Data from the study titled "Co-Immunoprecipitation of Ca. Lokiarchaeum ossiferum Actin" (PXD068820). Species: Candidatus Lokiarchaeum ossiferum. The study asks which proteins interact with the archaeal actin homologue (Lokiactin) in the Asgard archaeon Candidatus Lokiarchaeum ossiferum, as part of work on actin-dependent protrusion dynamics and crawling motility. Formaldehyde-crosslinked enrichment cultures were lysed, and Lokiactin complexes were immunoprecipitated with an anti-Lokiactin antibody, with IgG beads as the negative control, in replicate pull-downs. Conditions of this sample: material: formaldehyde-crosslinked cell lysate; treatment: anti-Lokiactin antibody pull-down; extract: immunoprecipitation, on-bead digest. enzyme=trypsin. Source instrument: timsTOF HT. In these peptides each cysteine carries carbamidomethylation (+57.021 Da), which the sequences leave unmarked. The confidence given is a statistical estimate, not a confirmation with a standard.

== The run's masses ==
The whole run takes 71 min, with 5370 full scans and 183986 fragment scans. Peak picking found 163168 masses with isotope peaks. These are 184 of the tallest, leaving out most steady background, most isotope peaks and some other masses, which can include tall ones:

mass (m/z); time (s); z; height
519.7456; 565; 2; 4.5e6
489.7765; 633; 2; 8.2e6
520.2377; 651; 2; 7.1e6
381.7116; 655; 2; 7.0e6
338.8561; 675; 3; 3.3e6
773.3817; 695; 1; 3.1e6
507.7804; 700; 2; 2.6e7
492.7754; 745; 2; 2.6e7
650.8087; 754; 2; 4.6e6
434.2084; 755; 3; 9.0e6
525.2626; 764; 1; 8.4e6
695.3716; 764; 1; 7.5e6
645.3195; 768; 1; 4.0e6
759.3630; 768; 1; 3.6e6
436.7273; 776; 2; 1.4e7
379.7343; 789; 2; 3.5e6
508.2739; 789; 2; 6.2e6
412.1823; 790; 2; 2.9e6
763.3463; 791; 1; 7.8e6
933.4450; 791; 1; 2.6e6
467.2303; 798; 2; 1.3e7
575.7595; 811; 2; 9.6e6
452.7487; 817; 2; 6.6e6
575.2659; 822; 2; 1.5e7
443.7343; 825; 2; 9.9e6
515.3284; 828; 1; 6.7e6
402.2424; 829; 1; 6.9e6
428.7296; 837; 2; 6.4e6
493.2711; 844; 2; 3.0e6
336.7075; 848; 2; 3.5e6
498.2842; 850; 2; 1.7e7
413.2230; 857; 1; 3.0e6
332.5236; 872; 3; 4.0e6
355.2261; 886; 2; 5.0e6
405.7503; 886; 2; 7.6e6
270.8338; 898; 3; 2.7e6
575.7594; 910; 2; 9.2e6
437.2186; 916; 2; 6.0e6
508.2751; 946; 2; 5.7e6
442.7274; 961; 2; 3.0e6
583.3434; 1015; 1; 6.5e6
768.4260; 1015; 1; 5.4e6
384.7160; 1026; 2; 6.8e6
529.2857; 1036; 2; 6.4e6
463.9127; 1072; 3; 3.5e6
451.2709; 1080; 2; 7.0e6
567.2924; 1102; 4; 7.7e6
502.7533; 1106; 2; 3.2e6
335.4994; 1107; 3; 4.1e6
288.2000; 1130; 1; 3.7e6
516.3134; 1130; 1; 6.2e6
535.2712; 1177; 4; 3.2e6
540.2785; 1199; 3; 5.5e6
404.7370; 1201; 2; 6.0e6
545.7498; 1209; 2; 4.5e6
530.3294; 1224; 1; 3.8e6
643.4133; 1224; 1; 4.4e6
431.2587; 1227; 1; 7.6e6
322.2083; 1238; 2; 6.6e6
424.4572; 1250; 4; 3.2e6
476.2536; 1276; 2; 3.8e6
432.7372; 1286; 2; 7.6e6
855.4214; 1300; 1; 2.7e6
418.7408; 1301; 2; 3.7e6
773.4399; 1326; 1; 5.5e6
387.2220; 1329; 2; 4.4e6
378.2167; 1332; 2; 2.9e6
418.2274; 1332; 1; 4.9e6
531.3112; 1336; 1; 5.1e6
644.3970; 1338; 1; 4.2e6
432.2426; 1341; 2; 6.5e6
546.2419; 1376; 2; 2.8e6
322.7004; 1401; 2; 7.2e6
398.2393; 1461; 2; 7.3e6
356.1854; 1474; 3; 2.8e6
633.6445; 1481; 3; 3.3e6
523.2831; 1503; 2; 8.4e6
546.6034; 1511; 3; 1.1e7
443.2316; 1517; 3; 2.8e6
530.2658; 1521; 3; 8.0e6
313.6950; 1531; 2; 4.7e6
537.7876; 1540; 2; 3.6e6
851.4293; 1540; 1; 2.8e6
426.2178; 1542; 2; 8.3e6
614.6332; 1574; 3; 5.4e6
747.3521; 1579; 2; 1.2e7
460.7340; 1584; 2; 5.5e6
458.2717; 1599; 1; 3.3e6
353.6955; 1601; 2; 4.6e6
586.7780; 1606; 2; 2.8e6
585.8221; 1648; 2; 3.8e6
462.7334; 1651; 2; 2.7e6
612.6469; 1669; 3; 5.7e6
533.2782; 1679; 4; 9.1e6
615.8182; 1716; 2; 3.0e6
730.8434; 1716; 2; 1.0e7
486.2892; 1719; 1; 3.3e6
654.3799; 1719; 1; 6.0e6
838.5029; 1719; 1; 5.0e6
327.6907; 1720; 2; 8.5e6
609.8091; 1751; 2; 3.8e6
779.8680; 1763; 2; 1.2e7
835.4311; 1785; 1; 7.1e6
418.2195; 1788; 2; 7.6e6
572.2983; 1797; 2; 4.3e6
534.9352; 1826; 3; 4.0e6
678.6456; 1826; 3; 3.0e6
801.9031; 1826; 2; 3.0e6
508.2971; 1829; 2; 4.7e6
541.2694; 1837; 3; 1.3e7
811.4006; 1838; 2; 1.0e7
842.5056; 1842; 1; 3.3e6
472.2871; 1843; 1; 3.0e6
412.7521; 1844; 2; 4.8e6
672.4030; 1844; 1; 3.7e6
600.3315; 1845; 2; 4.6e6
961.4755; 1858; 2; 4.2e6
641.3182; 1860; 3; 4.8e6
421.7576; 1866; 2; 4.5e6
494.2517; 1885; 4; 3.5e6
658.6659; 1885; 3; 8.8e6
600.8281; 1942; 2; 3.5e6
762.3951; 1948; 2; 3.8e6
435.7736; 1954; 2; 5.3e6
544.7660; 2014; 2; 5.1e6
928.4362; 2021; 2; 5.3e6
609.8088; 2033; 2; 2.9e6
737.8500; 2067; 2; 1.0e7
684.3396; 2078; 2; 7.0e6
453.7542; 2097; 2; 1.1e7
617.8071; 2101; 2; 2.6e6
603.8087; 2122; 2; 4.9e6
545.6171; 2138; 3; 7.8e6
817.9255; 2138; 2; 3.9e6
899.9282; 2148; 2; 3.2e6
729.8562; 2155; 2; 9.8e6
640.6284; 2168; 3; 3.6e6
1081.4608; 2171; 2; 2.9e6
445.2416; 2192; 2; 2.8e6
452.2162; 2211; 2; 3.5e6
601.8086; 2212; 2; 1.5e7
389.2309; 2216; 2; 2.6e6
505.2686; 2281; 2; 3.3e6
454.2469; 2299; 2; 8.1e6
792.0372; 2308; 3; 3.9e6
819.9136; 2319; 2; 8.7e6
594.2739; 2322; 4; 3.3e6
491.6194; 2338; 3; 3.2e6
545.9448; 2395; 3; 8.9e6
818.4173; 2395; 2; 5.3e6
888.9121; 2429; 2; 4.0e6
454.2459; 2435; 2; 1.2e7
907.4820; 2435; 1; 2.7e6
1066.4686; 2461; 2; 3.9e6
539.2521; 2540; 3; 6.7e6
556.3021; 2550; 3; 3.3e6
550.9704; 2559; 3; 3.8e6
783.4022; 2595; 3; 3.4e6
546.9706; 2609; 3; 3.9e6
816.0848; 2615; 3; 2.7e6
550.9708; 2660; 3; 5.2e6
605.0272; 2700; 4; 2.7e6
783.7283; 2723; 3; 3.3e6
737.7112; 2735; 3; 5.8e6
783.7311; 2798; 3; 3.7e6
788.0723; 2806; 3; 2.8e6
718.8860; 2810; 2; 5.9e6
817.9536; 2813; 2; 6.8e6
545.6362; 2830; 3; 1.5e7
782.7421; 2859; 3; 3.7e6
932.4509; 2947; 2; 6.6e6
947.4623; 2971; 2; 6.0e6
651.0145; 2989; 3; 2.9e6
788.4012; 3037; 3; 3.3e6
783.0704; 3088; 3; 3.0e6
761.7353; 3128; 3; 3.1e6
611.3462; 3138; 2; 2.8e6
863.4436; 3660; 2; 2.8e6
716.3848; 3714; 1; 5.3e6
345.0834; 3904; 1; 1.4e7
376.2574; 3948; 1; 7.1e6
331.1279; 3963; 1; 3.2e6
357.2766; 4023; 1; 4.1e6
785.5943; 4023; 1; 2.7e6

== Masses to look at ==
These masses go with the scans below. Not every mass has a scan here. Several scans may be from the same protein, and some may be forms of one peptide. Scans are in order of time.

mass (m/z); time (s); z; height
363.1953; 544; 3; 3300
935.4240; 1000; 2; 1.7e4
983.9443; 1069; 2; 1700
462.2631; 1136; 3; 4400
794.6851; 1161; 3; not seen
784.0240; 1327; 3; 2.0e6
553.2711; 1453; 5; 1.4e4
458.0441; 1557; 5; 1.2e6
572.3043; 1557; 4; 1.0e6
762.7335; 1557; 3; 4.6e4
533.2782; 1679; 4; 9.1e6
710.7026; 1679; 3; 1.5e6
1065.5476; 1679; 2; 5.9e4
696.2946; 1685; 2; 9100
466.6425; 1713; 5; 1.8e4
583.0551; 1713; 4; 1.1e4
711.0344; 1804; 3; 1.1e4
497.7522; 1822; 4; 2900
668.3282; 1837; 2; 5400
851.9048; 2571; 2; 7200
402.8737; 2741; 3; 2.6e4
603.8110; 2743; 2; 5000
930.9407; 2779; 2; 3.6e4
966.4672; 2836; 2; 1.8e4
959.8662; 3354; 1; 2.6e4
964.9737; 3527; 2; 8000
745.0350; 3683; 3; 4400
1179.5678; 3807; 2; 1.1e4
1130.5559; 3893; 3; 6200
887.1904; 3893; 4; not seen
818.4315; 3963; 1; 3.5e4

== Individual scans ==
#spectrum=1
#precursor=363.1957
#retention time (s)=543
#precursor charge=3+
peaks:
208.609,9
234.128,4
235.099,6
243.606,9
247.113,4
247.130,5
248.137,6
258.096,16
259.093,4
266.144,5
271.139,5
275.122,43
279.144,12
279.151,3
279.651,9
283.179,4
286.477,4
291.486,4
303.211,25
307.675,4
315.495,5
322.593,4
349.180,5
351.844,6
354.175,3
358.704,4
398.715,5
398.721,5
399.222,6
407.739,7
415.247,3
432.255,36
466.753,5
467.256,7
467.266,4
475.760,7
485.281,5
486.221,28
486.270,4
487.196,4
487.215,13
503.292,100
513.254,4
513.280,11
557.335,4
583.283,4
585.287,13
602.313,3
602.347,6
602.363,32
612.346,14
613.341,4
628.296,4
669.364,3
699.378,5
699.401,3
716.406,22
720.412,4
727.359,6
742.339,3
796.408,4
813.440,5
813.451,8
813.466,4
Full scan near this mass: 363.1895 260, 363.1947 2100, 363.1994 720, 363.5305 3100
Likeliest peptide: HHPNVAEKR
Confidence: firm, 99%
From: Protease 1 (P15636, Achromobacter lyticus), a common contaminant
Annotation: {"y4": 503.292, "b2": 275.122, "y3": 432.255, "y5": 602.363, "b4": 486.221, "y2": 303.211, "y6": 716.406, "b5": 585.287, "y7": 813.451, "y8 2+": 475.760, "y8-NH3 2+": 467.256, "b4-NH3 2+": 235.099, "y6-NH3": 699.378, "a2": 247.130, "y8-H2O 2+": 466.753, "y7-NH3 2+": 398.721, "y4-H2O": 485.281, "y4-NH3": 486.270, "y6 2+": 358.704}

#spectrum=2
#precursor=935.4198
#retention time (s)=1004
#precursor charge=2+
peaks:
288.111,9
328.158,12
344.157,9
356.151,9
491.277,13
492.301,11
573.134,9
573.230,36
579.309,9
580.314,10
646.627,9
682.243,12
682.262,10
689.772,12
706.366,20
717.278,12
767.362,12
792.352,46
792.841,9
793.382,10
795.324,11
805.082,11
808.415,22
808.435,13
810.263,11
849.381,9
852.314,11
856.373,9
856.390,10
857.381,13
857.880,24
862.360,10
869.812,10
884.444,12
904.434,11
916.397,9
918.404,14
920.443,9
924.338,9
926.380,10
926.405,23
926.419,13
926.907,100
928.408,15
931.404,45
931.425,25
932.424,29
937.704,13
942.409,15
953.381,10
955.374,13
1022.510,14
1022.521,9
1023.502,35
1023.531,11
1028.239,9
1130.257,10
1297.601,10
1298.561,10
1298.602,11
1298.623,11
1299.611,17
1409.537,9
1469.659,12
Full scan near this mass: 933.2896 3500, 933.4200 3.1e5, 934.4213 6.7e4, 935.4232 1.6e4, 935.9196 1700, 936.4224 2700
Likeliest peptide: ASGANGDGSMSQTQSGSTVK
Confidence: good, 90%
From: Protease 1 (P15636, Achromobacter lyticus), a common contaminant
Annotation: {"p-NH3 2+": 926.907, "y16 2+": 792.352, "b7": 573.230, "p-H2O 2+": 926.405, "y7": 706.366, "y13 2nd isotope": 1299.611, "y10": 1022.510, "y5": 491.277, "y15": 1469.659, "b9": 717.278, "y13 isotope": 1298.602, "y13": 1297.601, "y18 2+": 856.373}

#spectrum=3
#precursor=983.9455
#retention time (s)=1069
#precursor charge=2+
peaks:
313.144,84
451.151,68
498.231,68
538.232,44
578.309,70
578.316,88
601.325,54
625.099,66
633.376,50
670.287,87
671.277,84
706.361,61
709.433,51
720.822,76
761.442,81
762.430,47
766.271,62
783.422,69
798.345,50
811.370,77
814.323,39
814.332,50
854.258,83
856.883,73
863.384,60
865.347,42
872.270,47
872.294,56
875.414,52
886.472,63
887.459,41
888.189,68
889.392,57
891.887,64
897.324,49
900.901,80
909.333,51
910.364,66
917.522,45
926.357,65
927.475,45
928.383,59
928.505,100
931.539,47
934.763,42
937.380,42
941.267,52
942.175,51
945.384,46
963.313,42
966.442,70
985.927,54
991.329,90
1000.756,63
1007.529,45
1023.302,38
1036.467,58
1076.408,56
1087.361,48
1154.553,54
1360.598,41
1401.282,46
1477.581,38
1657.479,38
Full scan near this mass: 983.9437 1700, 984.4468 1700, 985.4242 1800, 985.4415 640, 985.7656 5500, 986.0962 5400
Relative to scan 2, the neutral mass is about 97.05 Da heavier. Shared peaks include that scan's y7. Moved by the same mass: scan 2's b7 to 670.287 (b8 here), b9 to 814.332 (b10 here).
Likeliest peptide: PASGANGDGSMSQTQSGSTVK
Confidence: fair, 75%
From: Protease 1 (P15636, Achromobacter lyticus), a common contaminant, if the peptide is right
Annotation: {"y6": 578.316, "b8": 670.287, "b4": 313.144, "b6": 498.231, "y7": 706.361, "b10": 814.332, "b11": 945.384, "b7-NH3": 538.232}

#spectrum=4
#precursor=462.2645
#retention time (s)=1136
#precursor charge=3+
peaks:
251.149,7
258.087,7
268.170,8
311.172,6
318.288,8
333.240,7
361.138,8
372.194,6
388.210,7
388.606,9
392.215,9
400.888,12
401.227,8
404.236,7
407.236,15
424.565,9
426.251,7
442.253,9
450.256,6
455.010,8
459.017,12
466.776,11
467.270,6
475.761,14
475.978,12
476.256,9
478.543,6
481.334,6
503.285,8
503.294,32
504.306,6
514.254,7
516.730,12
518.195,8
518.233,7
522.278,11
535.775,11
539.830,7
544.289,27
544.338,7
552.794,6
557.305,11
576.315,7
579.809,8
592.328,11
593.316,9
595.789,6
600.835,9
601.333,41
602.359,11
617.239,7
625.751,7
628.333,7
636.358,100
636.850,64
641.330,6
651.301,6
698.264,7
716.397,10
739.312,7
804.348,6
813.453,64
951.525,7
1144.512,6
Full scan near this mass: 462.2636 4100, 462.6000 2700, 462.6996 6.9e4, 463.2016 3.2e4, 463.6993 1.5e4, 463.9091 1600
Relative to scan 1, the neutral mass is about 297.21 Da heavier. Shared peaks include scan 1's y4, y5, y6, y7 and y8 2+.
Likeliest peptide: IAIHHPNVAEKR
Confidence: firm, 99%
From: Protease 1 (P15636, Achromobacter lyticus), a common contaminant
Annotation: {"y11 2+": 636.358, "y7": 813.453, "y4": 503.294, "y9 2+": 544.289, "y7 2+": 407.236, "y8 2+": 475.761, "y10 3+": 400.888, "y9-NH3 2+": 535.775, "y10-NH3 2+": 592.328, "y5": 602.359, "y6": 716.397, "y10 2+": 600.835, "b7 2+": 392.215, "internal IHH": 388.210, "internal PNV": 311.172}

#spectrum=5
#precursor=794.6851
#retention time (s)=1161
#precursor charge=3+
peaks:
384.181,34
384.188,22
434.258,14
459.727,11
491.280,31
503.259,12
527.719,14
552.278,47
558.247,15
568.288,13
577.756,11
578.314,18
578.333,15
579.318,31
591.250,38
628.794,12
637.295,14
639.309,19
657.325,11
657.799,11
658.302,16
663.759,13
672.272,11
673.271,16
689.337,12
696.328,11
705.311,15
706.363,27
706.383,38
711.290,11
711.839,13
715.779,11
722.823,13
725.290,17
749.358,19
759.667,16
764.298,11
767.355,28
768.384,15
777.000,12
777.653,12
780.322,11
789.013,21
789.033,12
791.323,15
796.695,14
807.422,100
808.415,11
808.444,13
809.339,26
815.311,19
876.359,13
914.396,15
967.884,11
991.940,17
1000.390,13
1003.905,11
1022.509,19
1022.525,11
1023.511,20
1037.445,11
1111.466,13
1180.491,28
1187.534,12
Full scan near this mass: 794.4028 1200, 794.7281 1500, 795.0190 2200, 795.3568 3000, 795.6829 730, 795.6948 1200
Compared with scan 2, this peptide measures about 512.21 Da heavier. The peaks in common include scan 2's y5, y7 and y10.
Likeliest peptide: APNTPASGANGDGSM(diox)SQTQSGSTVK
Confidence: good, 85%
From: Protease 1 (P15636, Achromobacter lyticus), a common contaminant
Annotation: {"y8": 807.422, "b6": 552.278, "y7": 706.383, "y5": 491.280, "b14-NH3": 1180.491, "b9": 767.355, "b4": 384.188, "p-NH3 3+": 789.013, "y10 isotope": 1023.511, "y10": 1022.509, "b9-H2O": 749.358, "b7": 639.309, "y6": 578.314, "y4": 434.258, "y14 2+": 722.823, "y7-NH3": 689.337, "y9-NH3 2+": 459.727, "b8": 696.328}

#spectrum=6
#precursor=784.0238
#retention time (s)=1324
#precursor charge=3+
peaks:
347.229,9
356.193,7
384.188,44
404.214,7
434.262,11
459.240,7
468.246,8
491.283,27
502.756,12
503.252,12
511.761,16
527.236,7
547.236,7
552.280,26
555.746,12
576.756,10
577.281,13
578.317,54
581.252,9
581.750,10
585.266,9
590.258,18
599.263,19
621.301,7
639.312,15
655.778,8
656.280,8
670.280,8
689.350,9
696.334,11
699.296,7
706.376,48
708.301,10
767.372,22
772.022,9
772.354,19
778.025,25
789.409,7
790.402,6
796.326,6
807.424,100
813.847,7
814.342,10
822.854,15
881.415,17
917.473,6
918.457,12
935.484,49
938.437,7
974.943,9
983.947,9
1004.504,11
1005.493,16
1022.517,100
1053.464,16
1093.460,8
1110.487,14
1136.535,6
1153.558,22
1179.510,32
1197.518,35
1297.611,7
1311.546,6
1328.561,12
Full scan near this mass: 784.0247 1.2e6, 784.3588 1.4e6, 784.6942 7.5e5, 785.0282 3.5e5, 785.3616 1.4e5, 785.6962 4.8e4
Against scan 5, the neutral mass is about 31.98 Da lighter. Shared peaks include that scan's b8, b9, y4, y5, y6, y7, y8 and y10.
Likeliest peptide: APNTPASGANGDGSMSQTQSGSTVK
Confidence: firm, 98%
From: Protease 1 (P15636, Achromobacter lyticus), a common contaminant
Annotation: {"y8": 807.424, "y10": 1022.517, "y6": 578.317, "y9": 935.484, "y7": 706.376, "b4": 384.188, "b14": 1197.518, "b14-H2O": 1179.510, "y5": 491.283, "b6": 552.280, "p-H2O 3+": 778.025, "b9": 767.372, "y11": 1153.558, "b10": 881.415, "b12": 1053.464, "y10-NH3": 1005.493, "y10 2+": 511.761, "b7": 639.312, "b13": 1110.487, "y11 2+": 577.281, "b15": 1328.561, "y10-NH3 2+": 503.252, "y10-H2O 2+": 502.756, "y9-NH3": 918.457, "y4": 434.262, "b8": 696.334, "y10-H2O": 1004.504, "y21-H2O 2+": 974.943, "y3": 347.229, "y21 2+": 983.947, "y7-NH3": 689.350, "y9 2+": 468.246, "b13-NH3": 1093.460, "y9-H2O 2+": 459.240, "a4": 356.193, "y13": 1297.611, "b7-H2O": 621.301, "b11": 938.437, "y8-H2O": 789.409, "y8 2+": 404.214, "y9-H2O": 917.473, "y8-NH3": 790.402, "y11-NH3": 1136.535}

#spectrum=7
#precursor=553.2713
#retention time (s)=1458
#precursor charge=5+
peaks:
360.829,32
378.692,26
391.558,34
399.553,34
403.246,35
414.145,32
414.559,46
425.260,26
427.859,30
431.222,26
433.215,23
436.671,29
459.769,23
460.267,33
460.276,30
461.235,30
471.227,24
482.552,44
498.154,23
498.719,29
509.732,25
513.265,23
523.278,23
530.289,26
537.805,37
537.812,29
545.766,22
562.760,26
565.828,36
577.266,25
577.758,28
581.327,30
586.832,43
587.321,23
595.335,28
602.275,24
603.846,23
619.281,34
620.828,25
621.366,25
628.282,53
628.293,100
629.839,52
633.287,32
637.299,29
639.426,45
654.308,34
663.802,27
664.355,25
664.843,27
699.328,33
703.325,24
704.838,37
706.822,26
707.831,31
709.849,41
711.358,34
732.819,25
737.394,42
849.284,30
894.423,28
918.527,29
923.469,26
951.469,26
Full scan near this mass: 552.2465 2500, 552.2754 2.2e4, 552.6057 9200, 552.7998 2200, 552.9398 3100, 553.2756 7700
Likeliest peptide: RVLGQLHGGPSSCSATGTNRSDQYGR with an M+1 precursor
Confidence: speculative, 15%
Alternatives: RVLGQLHGGPSSCSATGTN(deam)RSDQYGR (speculative, 10%)
From: Protease 1 (P15636, Achromobacter lyticus), a common contaminant, if the peptide is right
Annotation, assuming the first: {"b14-H2O 2+": 709.849, "y12-H2O 2+": 654.308, "y11-NH3 2+": 619.281, "b9 2+ isotope": 460.267, "b9": 918.527, "b12 2+": 595.335, "y13 2+": 706.822, "y10 2+": 577.266, "b9 2+": 459.769}

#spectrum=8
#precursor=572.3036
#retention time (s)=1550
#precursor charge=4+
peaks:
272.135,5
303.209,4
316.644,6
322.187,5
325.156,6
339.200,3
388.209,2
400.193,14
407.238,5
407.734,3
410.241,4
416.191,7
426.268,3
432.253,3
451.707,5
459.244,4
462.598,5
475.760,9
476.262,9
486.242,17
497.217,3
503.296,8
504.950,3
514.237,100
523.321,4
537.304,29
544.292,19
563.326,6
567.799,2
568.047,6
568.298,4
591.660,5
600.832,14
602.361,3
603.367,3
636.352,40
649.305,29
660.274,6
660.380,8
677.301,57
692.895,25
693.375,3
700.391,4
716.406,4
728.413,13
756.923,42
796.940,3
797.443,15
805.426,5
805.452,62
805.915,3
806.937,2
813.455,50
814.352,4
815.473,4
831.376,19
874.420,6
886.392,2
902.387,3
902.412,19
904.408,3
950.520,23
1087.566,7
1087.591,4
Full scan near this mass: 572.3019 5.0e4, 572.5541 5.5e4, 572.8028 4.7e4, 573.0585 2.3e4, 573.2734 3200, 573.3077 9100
Relative to scan 4, this peptide measures about 901.41 Da heavier. Recurring here: scan 4's y5, y6, y7, y7 2+, y8 2+, y9 2+, y10 2+ and y11 2+.
Likeliest peptide: RDQNYPGAIAIHHPNVAEKR
Confidence: firm, 99%
From: Protease 1 (P15636, Achromobacter lyticus), a common contaminant
Annotation: {"b4": 514.237, "y15 2+": 805.452, "b5": 677.301, "y7": 813.455, "y14 2+": 756.923, "y11 2+": 636.352, "y15 3+": 537.304, "a5": 649.305, "y12 2+": 692.895, "y8": 950.520, "b7": 831.376, "b8": 902.412, "y9 2+": 544.292, "a4": 486.242, "b3": 400.193, "y10 2+": 600.832, "y13 2+": 728.413, "y8 2+ isotope": 476.262, "y8 2+": 475.760, "y4": 503.296, "y9": 1087.566, "b7 2+": 416.191, "b5-NH3": 660.274, "p-NH3 4+": 568.047, "a8": 874.420, "y7 2+": 407.238, "y16 3+": 591.660, "internal AIH": 322.187, "b8 2+": 451.707, "b2": 272.135, "y2": 303.209, "p-NH3 4+ isotope": 568.298, "y6": 716.406, "b7-NH3": 814.352, "internal AIHH": 459.244, "internal PGAIAI": 523.321, "internal PGAIA": 410.241, "internal PGAI": 339.200, "b4-NH3": 497.217, "y3": 432.253, "y14 3+": 504.950, "y15-NH3 2+": 796.940, "y5": 602.361, "p-H2O 4+": 567.799, "internal IHH": 388.209}

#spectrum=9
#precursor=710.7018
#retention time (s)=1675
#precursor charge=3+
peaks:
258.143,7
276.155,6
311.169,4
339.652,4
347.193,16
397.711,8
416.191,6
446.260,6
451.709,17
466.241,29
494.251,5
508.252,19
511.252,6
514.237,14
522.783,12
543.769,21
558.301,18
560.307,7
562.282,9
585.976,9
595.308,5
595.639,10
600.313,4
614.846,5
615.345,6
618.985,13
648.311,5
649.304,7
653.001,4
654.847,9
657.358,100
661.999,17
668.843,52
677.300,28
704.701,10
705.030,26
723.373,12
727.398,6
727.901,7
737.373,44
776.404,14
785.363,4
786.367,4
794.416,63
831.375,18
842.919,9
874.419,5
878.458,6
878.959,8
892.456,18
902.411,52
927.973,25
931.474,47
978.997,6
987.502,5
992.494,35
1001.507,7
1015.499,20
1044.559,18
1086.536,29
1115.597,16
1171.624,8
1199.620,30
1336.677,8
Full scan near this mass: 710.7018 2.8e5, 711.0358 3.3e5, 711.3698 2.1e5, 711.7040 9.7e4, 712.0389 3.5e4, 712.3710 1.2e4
Relative to scan 8, the neutral mass is about 156.10 Da lighter. The peaks in common include that scan's b4, b5, b7, b7 2+, b8 and b8 2+. Shifted by that mass: scan 8's y3 to 276.155 (y2 here), y4 to 347.193 (y3 here), y5 to 446.260 (y4 here), y6 to 560.307 (y5 here), y7 to 657.358 (y6 here).
Likeliest peptide: RDQNYPGAIAIHHPNVAEK
Confidence: firm, 99%
From: Protease 1 (P15636, Achromobacter lyticus), a common contaminant
Annotation: {"y6": 657.358, "y7": 794.416, "b12 2+": 668.843, "b8": 902.411, "y8": 931.474, "b13 2+": 737.373, "b18 2+": 992.494, "b11": 1199.620, "b10": 1086.536, "y8 2+": 466.241, "b5": 677.300, "p-NH3 3+": 705.030, "b17 2+": 927.973, "b10 2+": 543.769, "b9": 1015.499, "b9 2+": 508.252, "b16 2+": 892.456, "y9": 1044.559, "y10 2+": 558.301, "b7": 831.375, "b8 2+": 451.709, "y10": 1115.597, "y3": 347.193, "y7-H2O": 776.404, "b4": 514.237, "y9 2+": 522.783, "p-H2O 3+": 704.701, "b15 2+": 842.919, "b12": 1336.677, "a11": 1171.624, "y7 2+": 397.711, "y2-H2O": 258.143, "y5": 560.307, "y14 2+ isotope": 727.901, "a5": 649.304, "y11 2+ isotope": 615.345, "y2": 276.155, "y14 2+": 727.398, "b7 2+": 416.191, "internal PNVAE": 511.252, "y4": 446.260, "a8": 874.419, "y18 2+": 987.502, "y11 2+": 614.846, "b11 2+": 600.313}

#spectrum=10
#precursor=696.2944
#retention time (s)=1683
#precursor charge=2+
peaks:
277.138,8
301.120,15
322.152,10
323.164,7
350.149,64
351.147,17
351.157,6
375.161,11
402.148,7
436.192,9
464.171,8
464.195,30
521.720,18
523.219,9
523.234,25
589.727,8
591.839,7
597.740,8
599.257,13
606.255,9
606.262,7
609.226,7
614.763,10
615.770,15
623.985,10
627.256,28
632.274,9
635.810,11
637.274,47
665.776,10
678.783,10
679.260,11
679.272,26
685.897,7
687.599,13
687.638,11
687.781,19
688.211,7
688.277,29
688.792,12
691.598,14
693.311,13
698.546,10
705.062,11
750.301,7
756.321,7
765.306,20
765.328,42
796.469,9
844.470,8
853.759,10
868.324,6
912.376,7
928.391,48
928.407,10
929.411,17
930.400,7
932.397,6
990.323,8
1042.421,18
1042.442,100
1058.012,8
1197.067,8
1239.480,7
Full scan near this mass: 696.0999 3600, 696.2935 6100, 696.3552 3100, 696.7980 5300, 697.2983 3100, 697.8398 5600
Likeliest peptide: YWNYQNSTCR
Confidence: firm, 99%
From: Protease 1 (P15636, Achromobacter lyticus), a common contaminant
Annotation: {"y8": 1042.442, "b2": 350.149, "y7": 928.391, "y5": 637.274, "y6": 765.328, "b3": 464.195, "p-NH3 2+ isotope": 688.277, "b4": 627.256, "y4": 523.234, "p-NH3 2+": 687.781, "y8 2+": 521.720, "a4": 599.257, "a2": 322.152, "y9 2+": 614.763, "y9-NH3 2+": 606.255, "y3": 436.192}

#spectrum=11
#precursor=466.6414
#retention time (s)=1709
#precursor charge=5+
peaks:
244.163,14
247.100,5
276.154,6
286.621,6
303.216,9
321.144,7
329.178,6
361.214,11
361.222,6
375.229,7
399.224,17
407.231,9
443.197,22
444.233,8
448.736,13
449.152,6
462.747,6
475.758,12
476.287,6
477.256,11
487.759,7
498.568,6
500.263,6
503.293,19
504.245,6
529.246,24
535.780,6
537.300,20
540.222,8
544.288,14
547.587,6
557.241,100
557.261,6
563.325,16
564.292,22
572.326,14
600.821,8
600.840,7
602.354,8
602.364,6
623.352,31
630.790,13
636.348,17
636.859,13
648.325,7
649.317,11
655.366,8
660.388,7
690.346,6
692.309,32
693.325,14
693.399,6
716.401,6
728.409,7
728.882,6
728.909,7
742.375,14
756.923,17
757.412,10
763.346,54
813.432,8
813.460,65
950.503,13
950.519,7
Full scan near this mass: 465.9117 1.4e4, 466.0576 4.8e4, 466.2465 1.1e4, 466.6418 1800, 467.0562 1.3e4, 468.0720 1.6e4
Relative to scan 8, the neutral mass is about 42.99 Da heavier. Recurring here: scan 8's y8, y8 2+, y9 2+, y10 2+, y11 2+, y13 2+, y14 2+ and y15 3+.
Likeliest peptide: (carb)-RDQNYPGAIAIHHPNVAEKR
Confidence: good, 85%
From: Protease 1 (P15636, Achromobacter lyticus), a common contaminant
Annotation: {"b4": 557.241, "y7": 813.460, "a4": 529.246, "b3": 443.197, "y15 3+": 537.300, "y4": 503.293, "y11 2+": 636.348, "y14 2+": 756.923, "y9 2+": 544.288, "y8 2+": 475.758, "y7 2+": 407.231, "y2": 303.216, "b4-NH3": 540.222, "y8": 950.519, "y13 2+ isotope": 728.909, "y10 2+": 600.840, "y13 2+": 728.409, "y9-NH3 2+": 535.780, "y5": 602.364, "y6": 716.401, "b12 2+": 690.346}

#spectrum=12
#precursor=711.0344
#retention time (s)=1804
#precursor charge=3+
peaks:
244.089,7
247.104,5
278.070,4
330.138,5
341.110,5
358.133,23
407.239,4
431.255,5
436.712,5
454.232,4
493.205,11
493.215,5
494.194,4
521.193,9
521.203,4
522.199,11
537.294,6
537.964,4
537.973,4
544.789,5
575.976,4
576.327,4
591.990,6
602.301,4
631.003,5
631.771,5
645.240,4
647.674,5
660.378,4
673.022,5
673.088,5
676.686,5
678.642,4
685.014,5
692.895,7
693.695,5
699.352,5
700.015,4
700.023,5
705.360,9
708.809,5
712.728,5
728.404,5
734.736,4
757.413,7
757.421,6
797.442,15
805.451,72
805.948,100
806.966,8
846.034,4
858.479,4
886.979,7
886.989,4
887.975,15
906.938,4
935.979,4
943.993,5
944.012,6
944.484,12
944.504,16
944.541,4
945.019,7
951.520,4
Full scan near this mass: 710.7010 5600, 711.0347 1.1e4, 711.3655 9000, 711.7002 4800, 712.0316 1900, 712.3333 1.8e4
Likeliest peptide: DQNYPGAIAIHHPNVAEKR with an M+1 precursor
Confidence: tentative, 40%
Alternatives: DQNYPGAIAIHHPN(deam)VAEKR (speculative, 15%)
The extra dalton could be deamidation or an isotope peak.
From: Protease 1 (P15636, Achromobacter lyticus), a common contaminant, if the peptide is right
Annotation, assuming the first: {"y15 2+ isotope": 805.948, "y15 2+": 805.451, "b3": 358.133, "a4": 493.205, "b2": 244.089, "y12 2+": 692.895, "y16 2+": 886.979, "y17 2+": 944.012, "b3-NH3": 341.110, "y13 2+": 728.404, "a3": 330.138, "y7 2+": 407.239, "b4": 521.203}

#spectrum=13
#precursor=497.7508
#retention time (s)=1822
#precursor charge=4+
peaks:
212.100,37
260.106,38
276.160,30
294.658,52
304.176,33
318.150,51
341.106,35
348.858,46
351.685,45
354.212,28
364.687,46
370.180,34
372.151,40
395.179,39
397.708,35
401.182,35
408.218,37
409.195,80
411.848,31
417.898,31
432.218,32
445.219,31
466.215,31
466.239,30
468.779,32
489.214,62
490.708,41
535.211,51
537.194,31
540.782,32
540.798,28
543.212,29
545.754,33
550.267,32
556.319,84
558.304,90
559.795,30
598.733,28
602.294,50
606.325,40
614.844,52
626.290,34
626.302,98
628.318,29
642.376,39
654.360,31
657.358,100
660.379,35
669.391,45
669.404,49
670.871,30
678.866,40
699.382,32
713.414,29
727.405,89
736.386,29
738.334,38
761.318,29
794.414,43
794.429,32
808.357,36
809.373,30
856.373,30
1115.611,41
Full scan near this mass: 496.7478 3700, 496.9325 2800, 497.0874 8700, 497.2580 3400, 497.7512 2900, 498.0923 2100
Likeliest peptide: unidentified

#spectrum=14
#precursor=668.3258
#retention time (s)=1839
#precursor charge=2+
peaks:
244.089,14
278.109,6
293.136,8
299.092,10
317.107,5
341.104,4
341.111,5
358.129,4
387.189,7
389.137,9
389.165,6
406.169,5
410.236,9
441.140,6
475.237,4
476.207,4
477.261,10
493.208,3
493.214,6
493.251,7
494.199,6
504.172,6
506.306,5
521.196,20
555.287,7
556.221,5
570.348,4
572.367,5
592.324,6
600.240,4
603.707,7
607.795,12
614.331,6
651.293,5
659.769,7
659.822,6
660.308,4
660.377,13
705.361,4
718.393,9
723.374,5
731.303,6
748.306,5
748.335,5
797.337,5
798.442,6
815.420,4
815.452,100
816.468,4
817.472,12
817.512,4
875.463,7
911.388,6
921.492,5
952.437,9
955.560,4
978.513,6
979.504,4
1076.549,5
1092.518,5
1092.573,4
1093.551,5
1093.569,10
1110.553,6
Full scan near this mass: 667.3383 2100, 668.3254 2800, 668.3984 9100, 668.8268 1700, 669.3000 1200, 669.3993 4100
Likeliest peptide: DQNYPGAIAIHH
Confidence: firm, 99%
From: Protease 1 (P15636, Achromobacter lyticus), a common contaminant
Annotation: {"y8": 815.452, "b4": 521.196, "b2": 244.089, "y4": 477.261, "internal PGAIA": 410.236, "y7": 718.393, "y2": 293.136, "b4-NH3": 504.172, "p-NH3 2+": 659.822, "y9": 978.513, "b3-NH3": 341.111, "internal QNY": 406.169, "y10": 1092.573, "b5-H2O": 600.240, "b3": 358.129}

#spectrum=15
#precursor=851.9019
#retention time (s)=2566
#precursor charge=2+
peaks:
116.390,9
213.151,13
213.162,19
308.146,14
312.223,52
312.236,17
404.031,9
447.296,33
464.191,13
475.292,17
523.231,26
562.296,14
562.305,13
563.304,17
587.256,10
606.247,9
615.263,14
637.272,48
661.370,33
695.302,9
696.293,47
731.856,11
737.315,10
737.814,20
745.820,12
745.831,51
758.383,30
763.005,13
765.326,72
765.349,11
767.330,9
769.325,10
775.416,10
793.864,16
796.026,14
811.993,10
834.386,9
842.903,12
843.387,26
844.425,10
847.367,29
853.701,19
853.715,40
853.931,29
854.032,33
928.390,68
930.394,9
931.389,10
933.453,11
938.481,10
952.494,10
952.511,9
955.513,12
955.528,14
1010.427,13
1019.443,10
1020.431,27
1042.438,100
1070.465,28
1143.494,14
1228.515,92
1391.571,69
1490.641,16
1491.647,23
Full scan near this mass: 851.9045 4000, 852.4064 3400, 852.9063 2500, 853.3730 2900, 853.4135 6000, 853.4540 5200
Compared with scan 10, the neutral mass is about 311.21 Da heavier. The peaks in common include scan 10's y4, y5, y6, y7 and y8. Moved by the same mass: that scan's b2 to 661.370 (b5 here), b3 to 775.416 (b6 here), b4 to 938.481 (b7 here).
Likeliest peptide: IVVYWNYQNSTCR
Confidence: firm, 99%
From: Protease 1 (P15636, Achromobacter lyticus), a common contaminant
Annotation: {"y8": 1042.438, "y9": 1228.515, "y6": 765.326, "y10": 1391.571, "y7": 928.390, "b3": 312.223, "y11 2+": 745.831, "y5": 637.272, "y10 2+": 696.293, "b5": 661.370, "a4": 447.296, "b6-NH3": 758.383, "p-NH3 2+": 843.387, "y4": 523.231, "y11 isotope": 1491.647, "b2": 213.162, "b4": 475.292, "y11": 1490.641, "internal YWN": 464.191, "p-H2O 2+": 842.903, "y11-NH3 2+": 737.315, "b7": 938.481, "b6": 775.416, "y9-NH3 2+": 606.247}

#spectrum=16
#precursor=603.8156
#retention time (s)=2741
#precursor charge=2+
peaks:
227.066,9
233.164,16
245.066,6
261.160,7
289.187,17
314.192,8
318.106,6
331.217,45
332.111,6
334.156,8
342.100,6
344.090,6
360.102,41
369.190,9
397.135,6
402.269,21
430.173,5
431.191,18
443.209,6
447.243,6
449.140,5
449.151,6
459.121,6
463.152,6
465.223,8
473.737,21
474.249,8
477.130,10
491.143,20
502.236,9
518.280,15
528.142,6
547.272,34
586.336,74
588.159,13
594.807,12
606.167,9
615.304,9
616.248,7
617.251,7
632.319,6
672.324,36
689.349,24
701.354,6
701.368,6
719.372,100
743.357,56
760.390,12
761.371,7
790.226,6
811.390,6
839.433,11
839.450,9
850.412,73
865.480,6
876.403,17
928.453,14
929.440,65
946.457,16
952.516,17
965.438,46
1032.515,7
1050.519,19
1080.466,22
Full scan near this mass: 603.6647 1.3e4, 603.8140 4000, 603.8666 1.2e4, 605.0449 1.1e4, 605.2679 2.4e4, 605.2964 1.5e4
Likeliest peptide: LFWAGWDRR
Confidence: firm, 99%
From: Protease 1 (P15636, Achromobacter lyticus), a common contaminant
Annotation: {"y7-NH3": 929.440, "b6-H2O": 743.357, "y2": 331.217, "y5-NH3": 672.324, "y8 2+": 547.272, "y5": 689.349, "y7 2+": 473.737, "b7": 876.403, "y7": 946.457, "a2": 233.164, "b4": 518.280, "y7-H2O": 928.453, "y6": 760.390, "p-H2O 2+": 594.807, "y4-NH3": 615.304, "y2-NH3": 314.192, "y7-NH3 2+": 465.223, "b2": 261.160, "b8": 1032.515, "b6": 761.371, "y4": 632.319, "b3": 447.243, "internal AGWD": 430.173}

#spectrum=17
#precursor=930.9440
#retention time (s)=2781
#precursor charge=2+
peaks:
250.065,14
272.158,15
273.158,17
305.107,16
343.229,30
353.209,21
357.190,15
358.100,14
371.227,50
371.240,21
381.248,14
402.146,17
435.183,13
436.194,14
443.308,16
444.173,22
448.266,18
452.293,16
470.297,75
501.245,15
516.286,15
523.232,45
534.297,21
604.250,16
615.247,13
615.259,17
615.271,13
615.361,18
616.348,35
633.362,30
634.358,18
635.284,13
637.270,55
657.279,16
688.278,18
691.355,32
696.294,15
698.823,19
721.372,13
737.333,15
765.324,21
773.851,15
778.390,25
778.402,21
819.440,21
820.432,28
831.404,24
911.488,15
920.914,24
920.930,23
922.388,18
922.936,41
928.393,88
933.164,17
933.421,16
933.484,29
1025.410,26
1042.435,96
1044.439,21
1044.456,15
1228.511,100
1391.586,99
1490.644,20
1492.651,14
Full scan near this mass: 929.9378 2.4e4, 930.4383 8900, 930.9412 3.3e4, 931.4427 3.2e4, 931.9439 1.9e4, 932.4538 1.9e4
Against scan 15, the neutral mass is about 158.08 Da heavier. The peaks in common include that scan's y5, y6, y7, y8, y9, y10, y10 2+ and y11. Moved by the same mass: scan 15's b3 to 470.297 (b5 here), b4 to 633.362 (b6 here), b5 to 819.440 (b7 here), b6 to 933.484 (b8 here).
Likeliest peptide: ASIVVYWNYQNSTCR
Confidence: firm, 99%
From: Protease 1 (P15636, Achromobacter lyticus), a common contaminant
Annotation: {"y9": 1228.511, "y10": 1391.586, "y8": 1042.435, "y7": 928.393, "b5": 470.297, "y5": 637.270, "b4": 371.227, "y4": 523.232, "b6": 633.362, "b8": 933.484, "y8-NH3": 1025.410, "b7": 819.440, "y6": 765.324, "y11": 1490.644, "b5-H2O": 452.293, "b3": 272.158, "y10 2+": 696.294, "y3": 436.194}

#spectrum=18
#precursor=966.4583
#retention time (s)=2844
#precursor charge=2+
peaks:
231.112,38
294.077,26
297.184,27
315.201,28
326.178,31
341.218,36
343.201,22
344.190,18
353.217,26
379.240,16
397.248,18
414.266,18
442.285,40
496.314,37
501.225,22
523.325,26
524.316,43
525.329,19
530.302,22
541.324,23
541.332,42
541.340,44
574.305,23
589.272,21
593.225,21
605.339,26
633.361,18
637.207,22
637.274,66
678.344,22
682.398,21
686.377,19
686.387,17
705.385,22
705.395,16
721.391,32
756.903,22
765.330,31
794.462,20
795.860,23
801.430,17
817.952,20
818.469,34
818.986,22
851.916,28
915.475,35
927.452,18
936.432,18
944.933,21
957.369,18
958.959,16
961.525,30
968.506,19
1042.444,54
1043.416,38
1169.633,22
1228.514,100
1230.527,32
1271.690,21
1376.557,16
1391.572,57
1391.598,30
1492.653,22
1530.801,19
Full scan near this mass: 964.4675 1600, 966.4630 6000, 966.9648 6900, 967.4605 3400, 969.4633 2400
Relative to scan 17, this peptide measures about 71.03 Da heavier. Shared peaks include that scan's y5, y6, y8, y9 and y10. Moved by the same mass: scan 17's b5 to 541.332 (b6 here).
Likeliest peptide: AASIVVYWNYQNSTCR
Confidence: good, 90%
From: Protease 1 (P15636, Achromobacter lyticus), a common contaminant
Annotation: {"y9": 1228.514, "y5": 637.274, "y10": 1391.572, "y8": 1042.444, "b6": 541.332, "y6": 765.330, "y13 2+": 851.916, "a4": 315.201, "b6-H2O": 523.325, "b4": 343.201, "b7-H2O": 686.387}

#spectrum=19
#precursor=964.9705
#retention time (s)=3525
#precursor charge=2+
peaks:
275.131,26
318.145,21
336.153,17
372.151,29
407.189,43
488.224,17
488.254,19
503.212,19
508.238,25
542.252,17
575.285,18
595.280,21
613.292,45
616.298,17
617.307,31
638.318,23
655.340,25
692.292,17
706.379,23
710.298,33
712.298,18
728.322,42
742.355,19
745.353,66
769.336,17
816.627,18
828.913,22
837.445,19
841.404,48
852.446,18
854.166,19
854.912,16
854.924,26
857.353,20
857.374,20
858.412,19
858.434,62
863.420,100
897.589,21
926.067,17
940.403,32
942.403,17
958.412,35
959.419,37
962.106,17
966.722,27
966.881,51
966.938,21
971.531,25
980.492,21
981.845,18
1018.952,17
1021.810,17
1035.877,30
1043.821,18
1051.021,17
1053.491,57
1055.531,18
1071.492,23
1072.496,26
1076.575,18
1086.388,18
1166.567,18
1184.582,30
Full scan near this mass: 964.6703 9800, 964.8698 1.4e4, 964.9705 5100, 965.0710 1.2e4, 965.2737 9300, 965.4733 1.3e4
Likeliest peptide: ATYATSDFTLLELNNAAN
Confidence: firm, 99%
From: Protease 1 (P15636, Achromobacter lyticus), a common contaminant
Annotation: {"y7": 745.353, "y8": 858.434, "b10-H2O": 1053.491, "y8-NH3": 841.404, "b4": 407.189, "y7-NH3": 728.322, "b9 isotope": 959.419, "b9": 958.412, "b7": 710.298, "b9-H2O": 940.403, "b11": 1184.582, "y4-NH3": 372.151, "y3": 275.131, "b10 isotope": 1072.496, "b5": 508.238, "y9": 971.531, "b10": 1071.492, "b6": 595.280, "b3-H2O": 318.145, "b8": 857.374, "y5": 503.212, "y10-NH3": 1055.531, "b11-H2O": 1166.567, "b3": 336.153, "b7-H2O": 692.292, "y6": 616.298}

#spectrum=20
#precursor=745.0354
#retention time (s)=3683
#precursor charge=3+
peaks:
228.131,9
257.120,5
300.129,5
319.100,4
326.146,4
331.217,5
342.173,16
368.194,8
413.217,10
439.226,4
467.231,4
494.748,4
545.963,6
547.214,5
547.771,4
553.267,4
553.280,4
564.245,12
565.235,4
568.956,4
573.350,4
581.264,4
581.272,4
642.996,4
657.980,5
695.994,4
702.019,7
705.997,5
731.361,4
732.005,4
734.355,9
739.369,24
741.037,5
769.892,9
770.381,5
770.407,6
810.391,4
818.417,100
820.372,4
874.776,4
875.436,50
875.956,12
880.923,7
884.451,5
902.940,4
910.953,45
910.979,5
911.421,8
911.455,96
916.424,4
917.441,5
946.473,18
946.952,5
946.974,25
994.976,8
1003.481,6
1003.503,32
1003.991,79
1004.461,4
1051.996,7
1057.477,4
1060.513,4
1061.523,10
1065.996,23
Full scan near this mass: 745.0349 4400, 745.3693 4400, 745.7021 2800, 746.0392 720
Against scan 16, this peptide measures about 1026.47 Da heavier. The peaks in common include scan 16's y2 and y7. Moved by the same mass, divided by the ion's charge: scan 16's y8 2+ to 1060.513 (y18 2+ here).
Likeliest peptide: LNNAANPAFNLFWAGWDRR
Confidence: firm, 99%
From: Protease 1 (P15636, Achromobacter lyticus), a common contaminant
Annotation: {"y13 2+": 818.417, "y15 2+ isotope": 911.455, "y14 2+": 875.436, "y15 2+": 910.953, "y17 2+": 1003.503, "p-NH3 3+": 739.369, "y7": 946.473, "b3": 342.173, "b4": 413.217, "b2": 228.131, "y12 2+": 769.892, "y11 2+": 734.355, "y17-NH3 2+": 994.976, "y18-NH3 2+": 1051.996, "y2": 331.217, "internal NNA": 300.129, "b6-NH3": 581.272, "b5-NH3": 467.231, "y18 2+": 1060.513}

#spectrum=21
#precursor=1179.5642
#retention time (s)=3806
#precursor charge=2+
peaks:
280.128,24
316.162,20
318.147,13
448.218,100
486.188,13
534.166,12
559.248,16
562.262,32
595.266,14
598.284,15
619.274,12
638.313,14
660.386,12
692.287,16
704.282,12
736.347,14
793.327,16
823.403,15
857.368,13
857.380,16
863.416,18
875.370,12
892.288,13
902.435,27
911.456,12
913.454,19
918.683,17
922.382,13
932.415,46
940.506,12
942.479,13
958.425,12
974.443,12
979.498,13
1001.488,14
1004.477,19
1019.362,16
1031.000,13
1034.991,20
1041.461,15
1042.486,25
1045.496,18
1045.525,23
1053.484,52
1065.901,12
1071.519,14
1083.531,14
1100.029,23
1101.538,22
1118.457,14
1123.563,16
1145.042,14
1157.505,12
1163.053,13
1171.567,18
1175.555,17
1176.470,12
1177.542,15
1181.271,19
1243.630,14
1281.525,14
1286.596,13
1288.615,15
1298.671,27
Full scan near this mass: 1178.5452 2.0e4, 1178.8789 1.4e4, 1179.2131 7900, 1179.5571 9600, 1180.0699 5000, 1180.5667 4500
Relative to scan 19, the neutral mass is about 429.19 Da heavier. The peaks in common include scan 19's b6, b8 and b9. Shifted by that mass: that scan's y5 to 932.415 (y9 here), y6 to 1045.496 (y10 here).
Likeliest peptide: ATYATSDFTLLELNNAANPAFN
Confidence: good, 90%
From: Protease 1 (P15636, Achromobacter lyticus), a common contaminant
Annotation: {"y4": 448.218, "b10-H2O": 1053.484, "y9": 932.415, "y5": 562.262, "y2": 280.128, "internal PAF": 316.162, "y10": 1045.496, "b7-H2O": 692.287, "b10": 1071.519, "b6": 595.266, "b8": 857.368, "b3-H2O": 318.147, "y11-NH3": 1157.505, "b9": 958.425}

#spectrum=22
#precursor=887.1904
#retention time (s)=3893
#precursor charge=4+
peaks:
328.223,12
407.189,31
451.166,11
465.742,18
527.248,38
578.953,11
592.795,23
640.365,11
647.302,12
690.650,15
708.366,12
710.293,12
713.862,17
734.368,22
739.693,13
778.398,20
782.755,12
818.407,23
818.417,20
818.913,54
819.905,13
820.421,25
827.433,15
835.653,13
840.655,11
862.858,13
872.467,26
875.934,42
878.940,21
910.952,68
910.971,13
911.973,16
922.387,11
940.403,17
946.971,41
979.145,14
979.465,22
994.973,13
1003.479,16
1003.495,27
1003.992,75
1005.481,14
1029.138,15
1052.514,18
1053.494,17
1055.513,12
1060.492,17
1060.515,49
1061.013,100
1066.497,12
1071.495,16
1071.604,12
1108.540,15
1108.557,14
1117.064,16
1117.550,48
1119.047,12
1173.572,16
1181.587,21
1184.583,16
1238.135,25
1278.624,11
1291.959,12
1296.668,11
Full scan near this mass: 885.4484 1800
Relative to scan 20, the neutral mass is about 1312.65 Da heavier. Shared peaks include that scan's y11 2+, y13 2+, y15 2+, y17 2+ and y18 2+.
Likeliest peptide: ATYATSDFTLLELNNAANPAFNLFWAGWDRR
Confidence: good, 90%
From: Protease 1 (P15636, Achromobacter lyticus), a common contaminant
Annotation: {"y18 2+ isotope": 1061.013, "y15 2+": 910.952, "y18 2+": 1060.515, "b4": 407.189, "y17 2+": 1003.495, "y21 2+": 1238.135, "y11 2+": 734.368, "y20 2+": 1181.587, "y13 2+": 818.417, "b9-H2O": 940.403, "b10-H2O": 1053.494, "b10": 1071.495, "b11": 1184.583, "y19 2+": 1117.064, "y19-NH3 2+": 1108.540, "y17-NH3 2+": 994.973, "b7": 710.293, "internal TLL": 328.223}

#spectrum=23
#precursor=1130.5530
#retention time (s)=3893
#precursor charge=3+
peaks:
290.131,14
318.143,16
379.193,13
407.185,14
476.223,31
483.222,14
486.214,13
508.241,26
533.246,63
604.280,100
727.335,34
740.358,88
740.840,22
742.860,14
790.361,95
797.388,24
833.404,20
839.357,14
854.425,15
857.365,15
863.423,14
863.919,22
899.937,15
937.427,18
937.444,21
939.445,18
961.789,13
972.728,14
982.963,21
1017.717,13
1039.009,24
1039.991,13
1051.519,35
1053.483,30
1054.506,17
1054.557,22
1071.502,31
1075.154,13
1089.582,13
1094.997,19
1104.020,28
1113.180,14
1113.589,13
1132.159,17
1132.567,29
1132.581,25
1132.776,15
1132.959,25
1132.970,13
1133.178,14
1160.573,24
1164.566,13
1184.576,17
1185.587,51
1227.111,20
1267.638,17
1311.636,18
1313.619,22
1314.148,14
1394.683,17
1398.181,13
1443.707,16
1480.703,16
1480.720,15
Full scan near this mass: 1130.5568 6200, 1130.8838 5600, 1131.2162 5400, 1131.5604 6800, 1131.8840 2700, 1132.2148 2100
Compared with scan 22, this peptide measures about 156.10 Da lighter. The peaks in common include scan 22's b4, b10 and b11. Shifted by that mass, divided by the ion's charge: that scan's y13 2+ to 740.358 (y12 2+ here), y19 2+ to 1039.009 (y18 2+ here).
Likeliest peptide: ATYATSDFTLLELNNAANPAFNLFWAGWDR
Confidence: firm, 99%
From: Protease 1 (P15636, Achromobacter lyticus), a common contaminant
Annotation: {"y5": 604.280, "y6": 790.361, "y12 2+": 740.358, "y4": 533.246, "y3": 476.223, "b10": 1071.502, "b10-H2O": 1053.483, "b5": 508.241, "y18 2+": 1039.009, "y13 2+": 797.388, "b12": 1313.619, "y19-NH3 2+": 1094.997, "y7": 937.427, "y10": 1311.636, "b11": 1184.576, "b3-H2O": 318.143, "b8": 857.365, "b4": 407.185, "b8-H2O": 839.357, "y9": 1164.566, "y24 2+": 1398.181}

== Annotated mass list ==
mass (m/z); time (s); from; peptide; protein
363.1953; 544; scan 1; HHPNVAEKR; Protease 1 (P15636) of Achromobacter lyticus, a contaminant
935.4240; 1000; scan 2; ASGANGDGSMSQTQSGSTVK; Protease 1 (P15636) of Achromobacter lyticus, a contaminant
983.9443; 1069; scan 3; PASGANGDGSMSQTQSGSTVK (uncertain); Protease 1 (P15636) of Achromobacter lyticus, a contaminant, if the peptide is right
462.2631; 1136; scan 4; IAIHHPNVAEKR; Protease 1 (P15636) of Achromobacter lyticus, a contaminant
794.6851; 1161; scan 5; APNTPASGANGDGSM(diox)SQTQSGSTVK; Protease 1 (P15636) of Achromobacter lyticus, a contaminant
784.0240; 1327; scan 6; APNTPASGANGDGSMSQTQSGSTVK; Protease 1 (P15636) of Achromobacter lyticus, a contaminant
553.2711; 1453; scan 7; RVLGQLHGGPSSCSATGTNRSDQYGR with an M+1 precursor (only a guess); Protease 1 (P15636) of Achromobacter lyticus, a contaminant, if the peptide is right
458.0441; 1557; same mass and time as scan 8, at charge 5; RDQNYPGAIAIHHPNVAEKR; Protease 1 (P15636) of Achromobacter lyticus, a contaminant
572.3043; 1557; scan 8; RDQNYPGAIAIHHPNVAEKR; Protease 1 (P15636) of Achromobacter lyticus, a contaminant
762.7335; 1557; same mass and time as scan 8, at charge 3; RDQNYPGAIAIHHPNVAEKR; Protease 1 (P15636) of Achromobacter lyticus, a contaminant
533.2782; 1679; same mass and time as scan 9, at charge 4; RDQNYPGAIAIHHPNVAEK; Protease 1 (P15636) of Achromobacter lyticus, a contaminant
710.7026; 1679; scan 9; RDQNYPGAIAIHHPNVAEK; Protease 1 (P15636) of Achromobacter lyticus, a contaminant
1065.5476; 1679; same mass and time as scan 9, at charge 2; RDQNYPGAIAIHHPNVAEK; Protease 1 (P15636) of Achromobacter lyticus, a contaminant
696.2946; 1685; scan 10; YWNYQNSTCR; Protease 1 (P15636) of Achromobacter lyticus, a contaminant
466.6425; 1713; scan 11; (carb)-RDQNYPGAIAIHHPNVAEKR; Protease 1 (P15636) of Achromobacter lyticus, a contaminant
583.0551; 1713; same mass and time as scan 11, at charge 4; (carb)-RDQNYPGAIAIHHPNVAEKR; Protease 1 (P15636) of Achromobacter lyticus, a contaminant
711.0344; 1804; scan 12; DQNYPGAIAIHHPNVAEKR with an M+1 precursor (only a guess); Protease 1 (P15636) of Achromobacter lyticus, a contaminant, if the peptide is right
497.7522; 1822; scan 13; unassigned; -
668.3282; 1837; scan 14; DQNYPGAIAIHH; Protease 1 (P15636) of Achromobacter lyticus, a contaminant
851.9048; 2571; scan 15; IVVYWNYQNSTCR; Protease 1 (P15636) of Achromobacter lyticus, a contaminant
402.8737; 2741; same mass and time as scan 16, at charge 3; LFWAGWDRR; Protease 1 (P15636) of Achromobacter lyticus, a contaminant
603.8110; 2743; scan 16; LFWAGWDRR; Protease 1 (P15636) of Achromobacter lyticus, a contaminant
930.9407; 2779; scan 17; ASIVVYWNYQNSTCR; Protease 1 (P15636) of Achromobacter lyticus, a contaminant
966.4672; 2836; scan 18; AASIVVYWNYQNSTCR; Protease 1 (P15636) of Achromobacter lyticus, a contaminant
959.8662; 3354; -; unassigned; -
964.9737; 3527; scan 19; ATYATSDFTLLELNNAAN; Protease 1 (P15636) of Achromobacter lyticus, a contaminant
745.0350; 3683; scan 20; LNNAANPAFNLFWAGWDRR; Protease 1 (P15636) of Achromobacter lyticus, a contaminant
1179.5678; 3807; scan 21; ATYATSDFTLLELNNAANPAFN; Protease 1 (P15636) of Achromobacter lyticus, a contaminant
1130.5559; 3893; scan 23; ATYATSDFTLLELNNAANPAFNLFWAGWDR; Protease 1 (P15636) of Achromobacter lyticus, a contaminant
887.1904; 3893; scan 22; ATYATSDFTLLELNNAANPAFNLFWAGWDRR; Protease 1 (P15636) of Achromobacter lyticus, a contaminant
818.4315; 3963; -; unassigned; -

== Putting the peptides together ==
- Scans 1, 2, 4, 5, 6, 8, 9, 10, 11, 14, 15, 16, 17, 18, 19, 20, 21, 22 and 23: 17 peptides of Protease 1 (P15636, Achromobacter lyticus), a common contaminant. These scans cover residues 271-361 of its 653 residues. Scans 3, 7 and 12 may belong here too.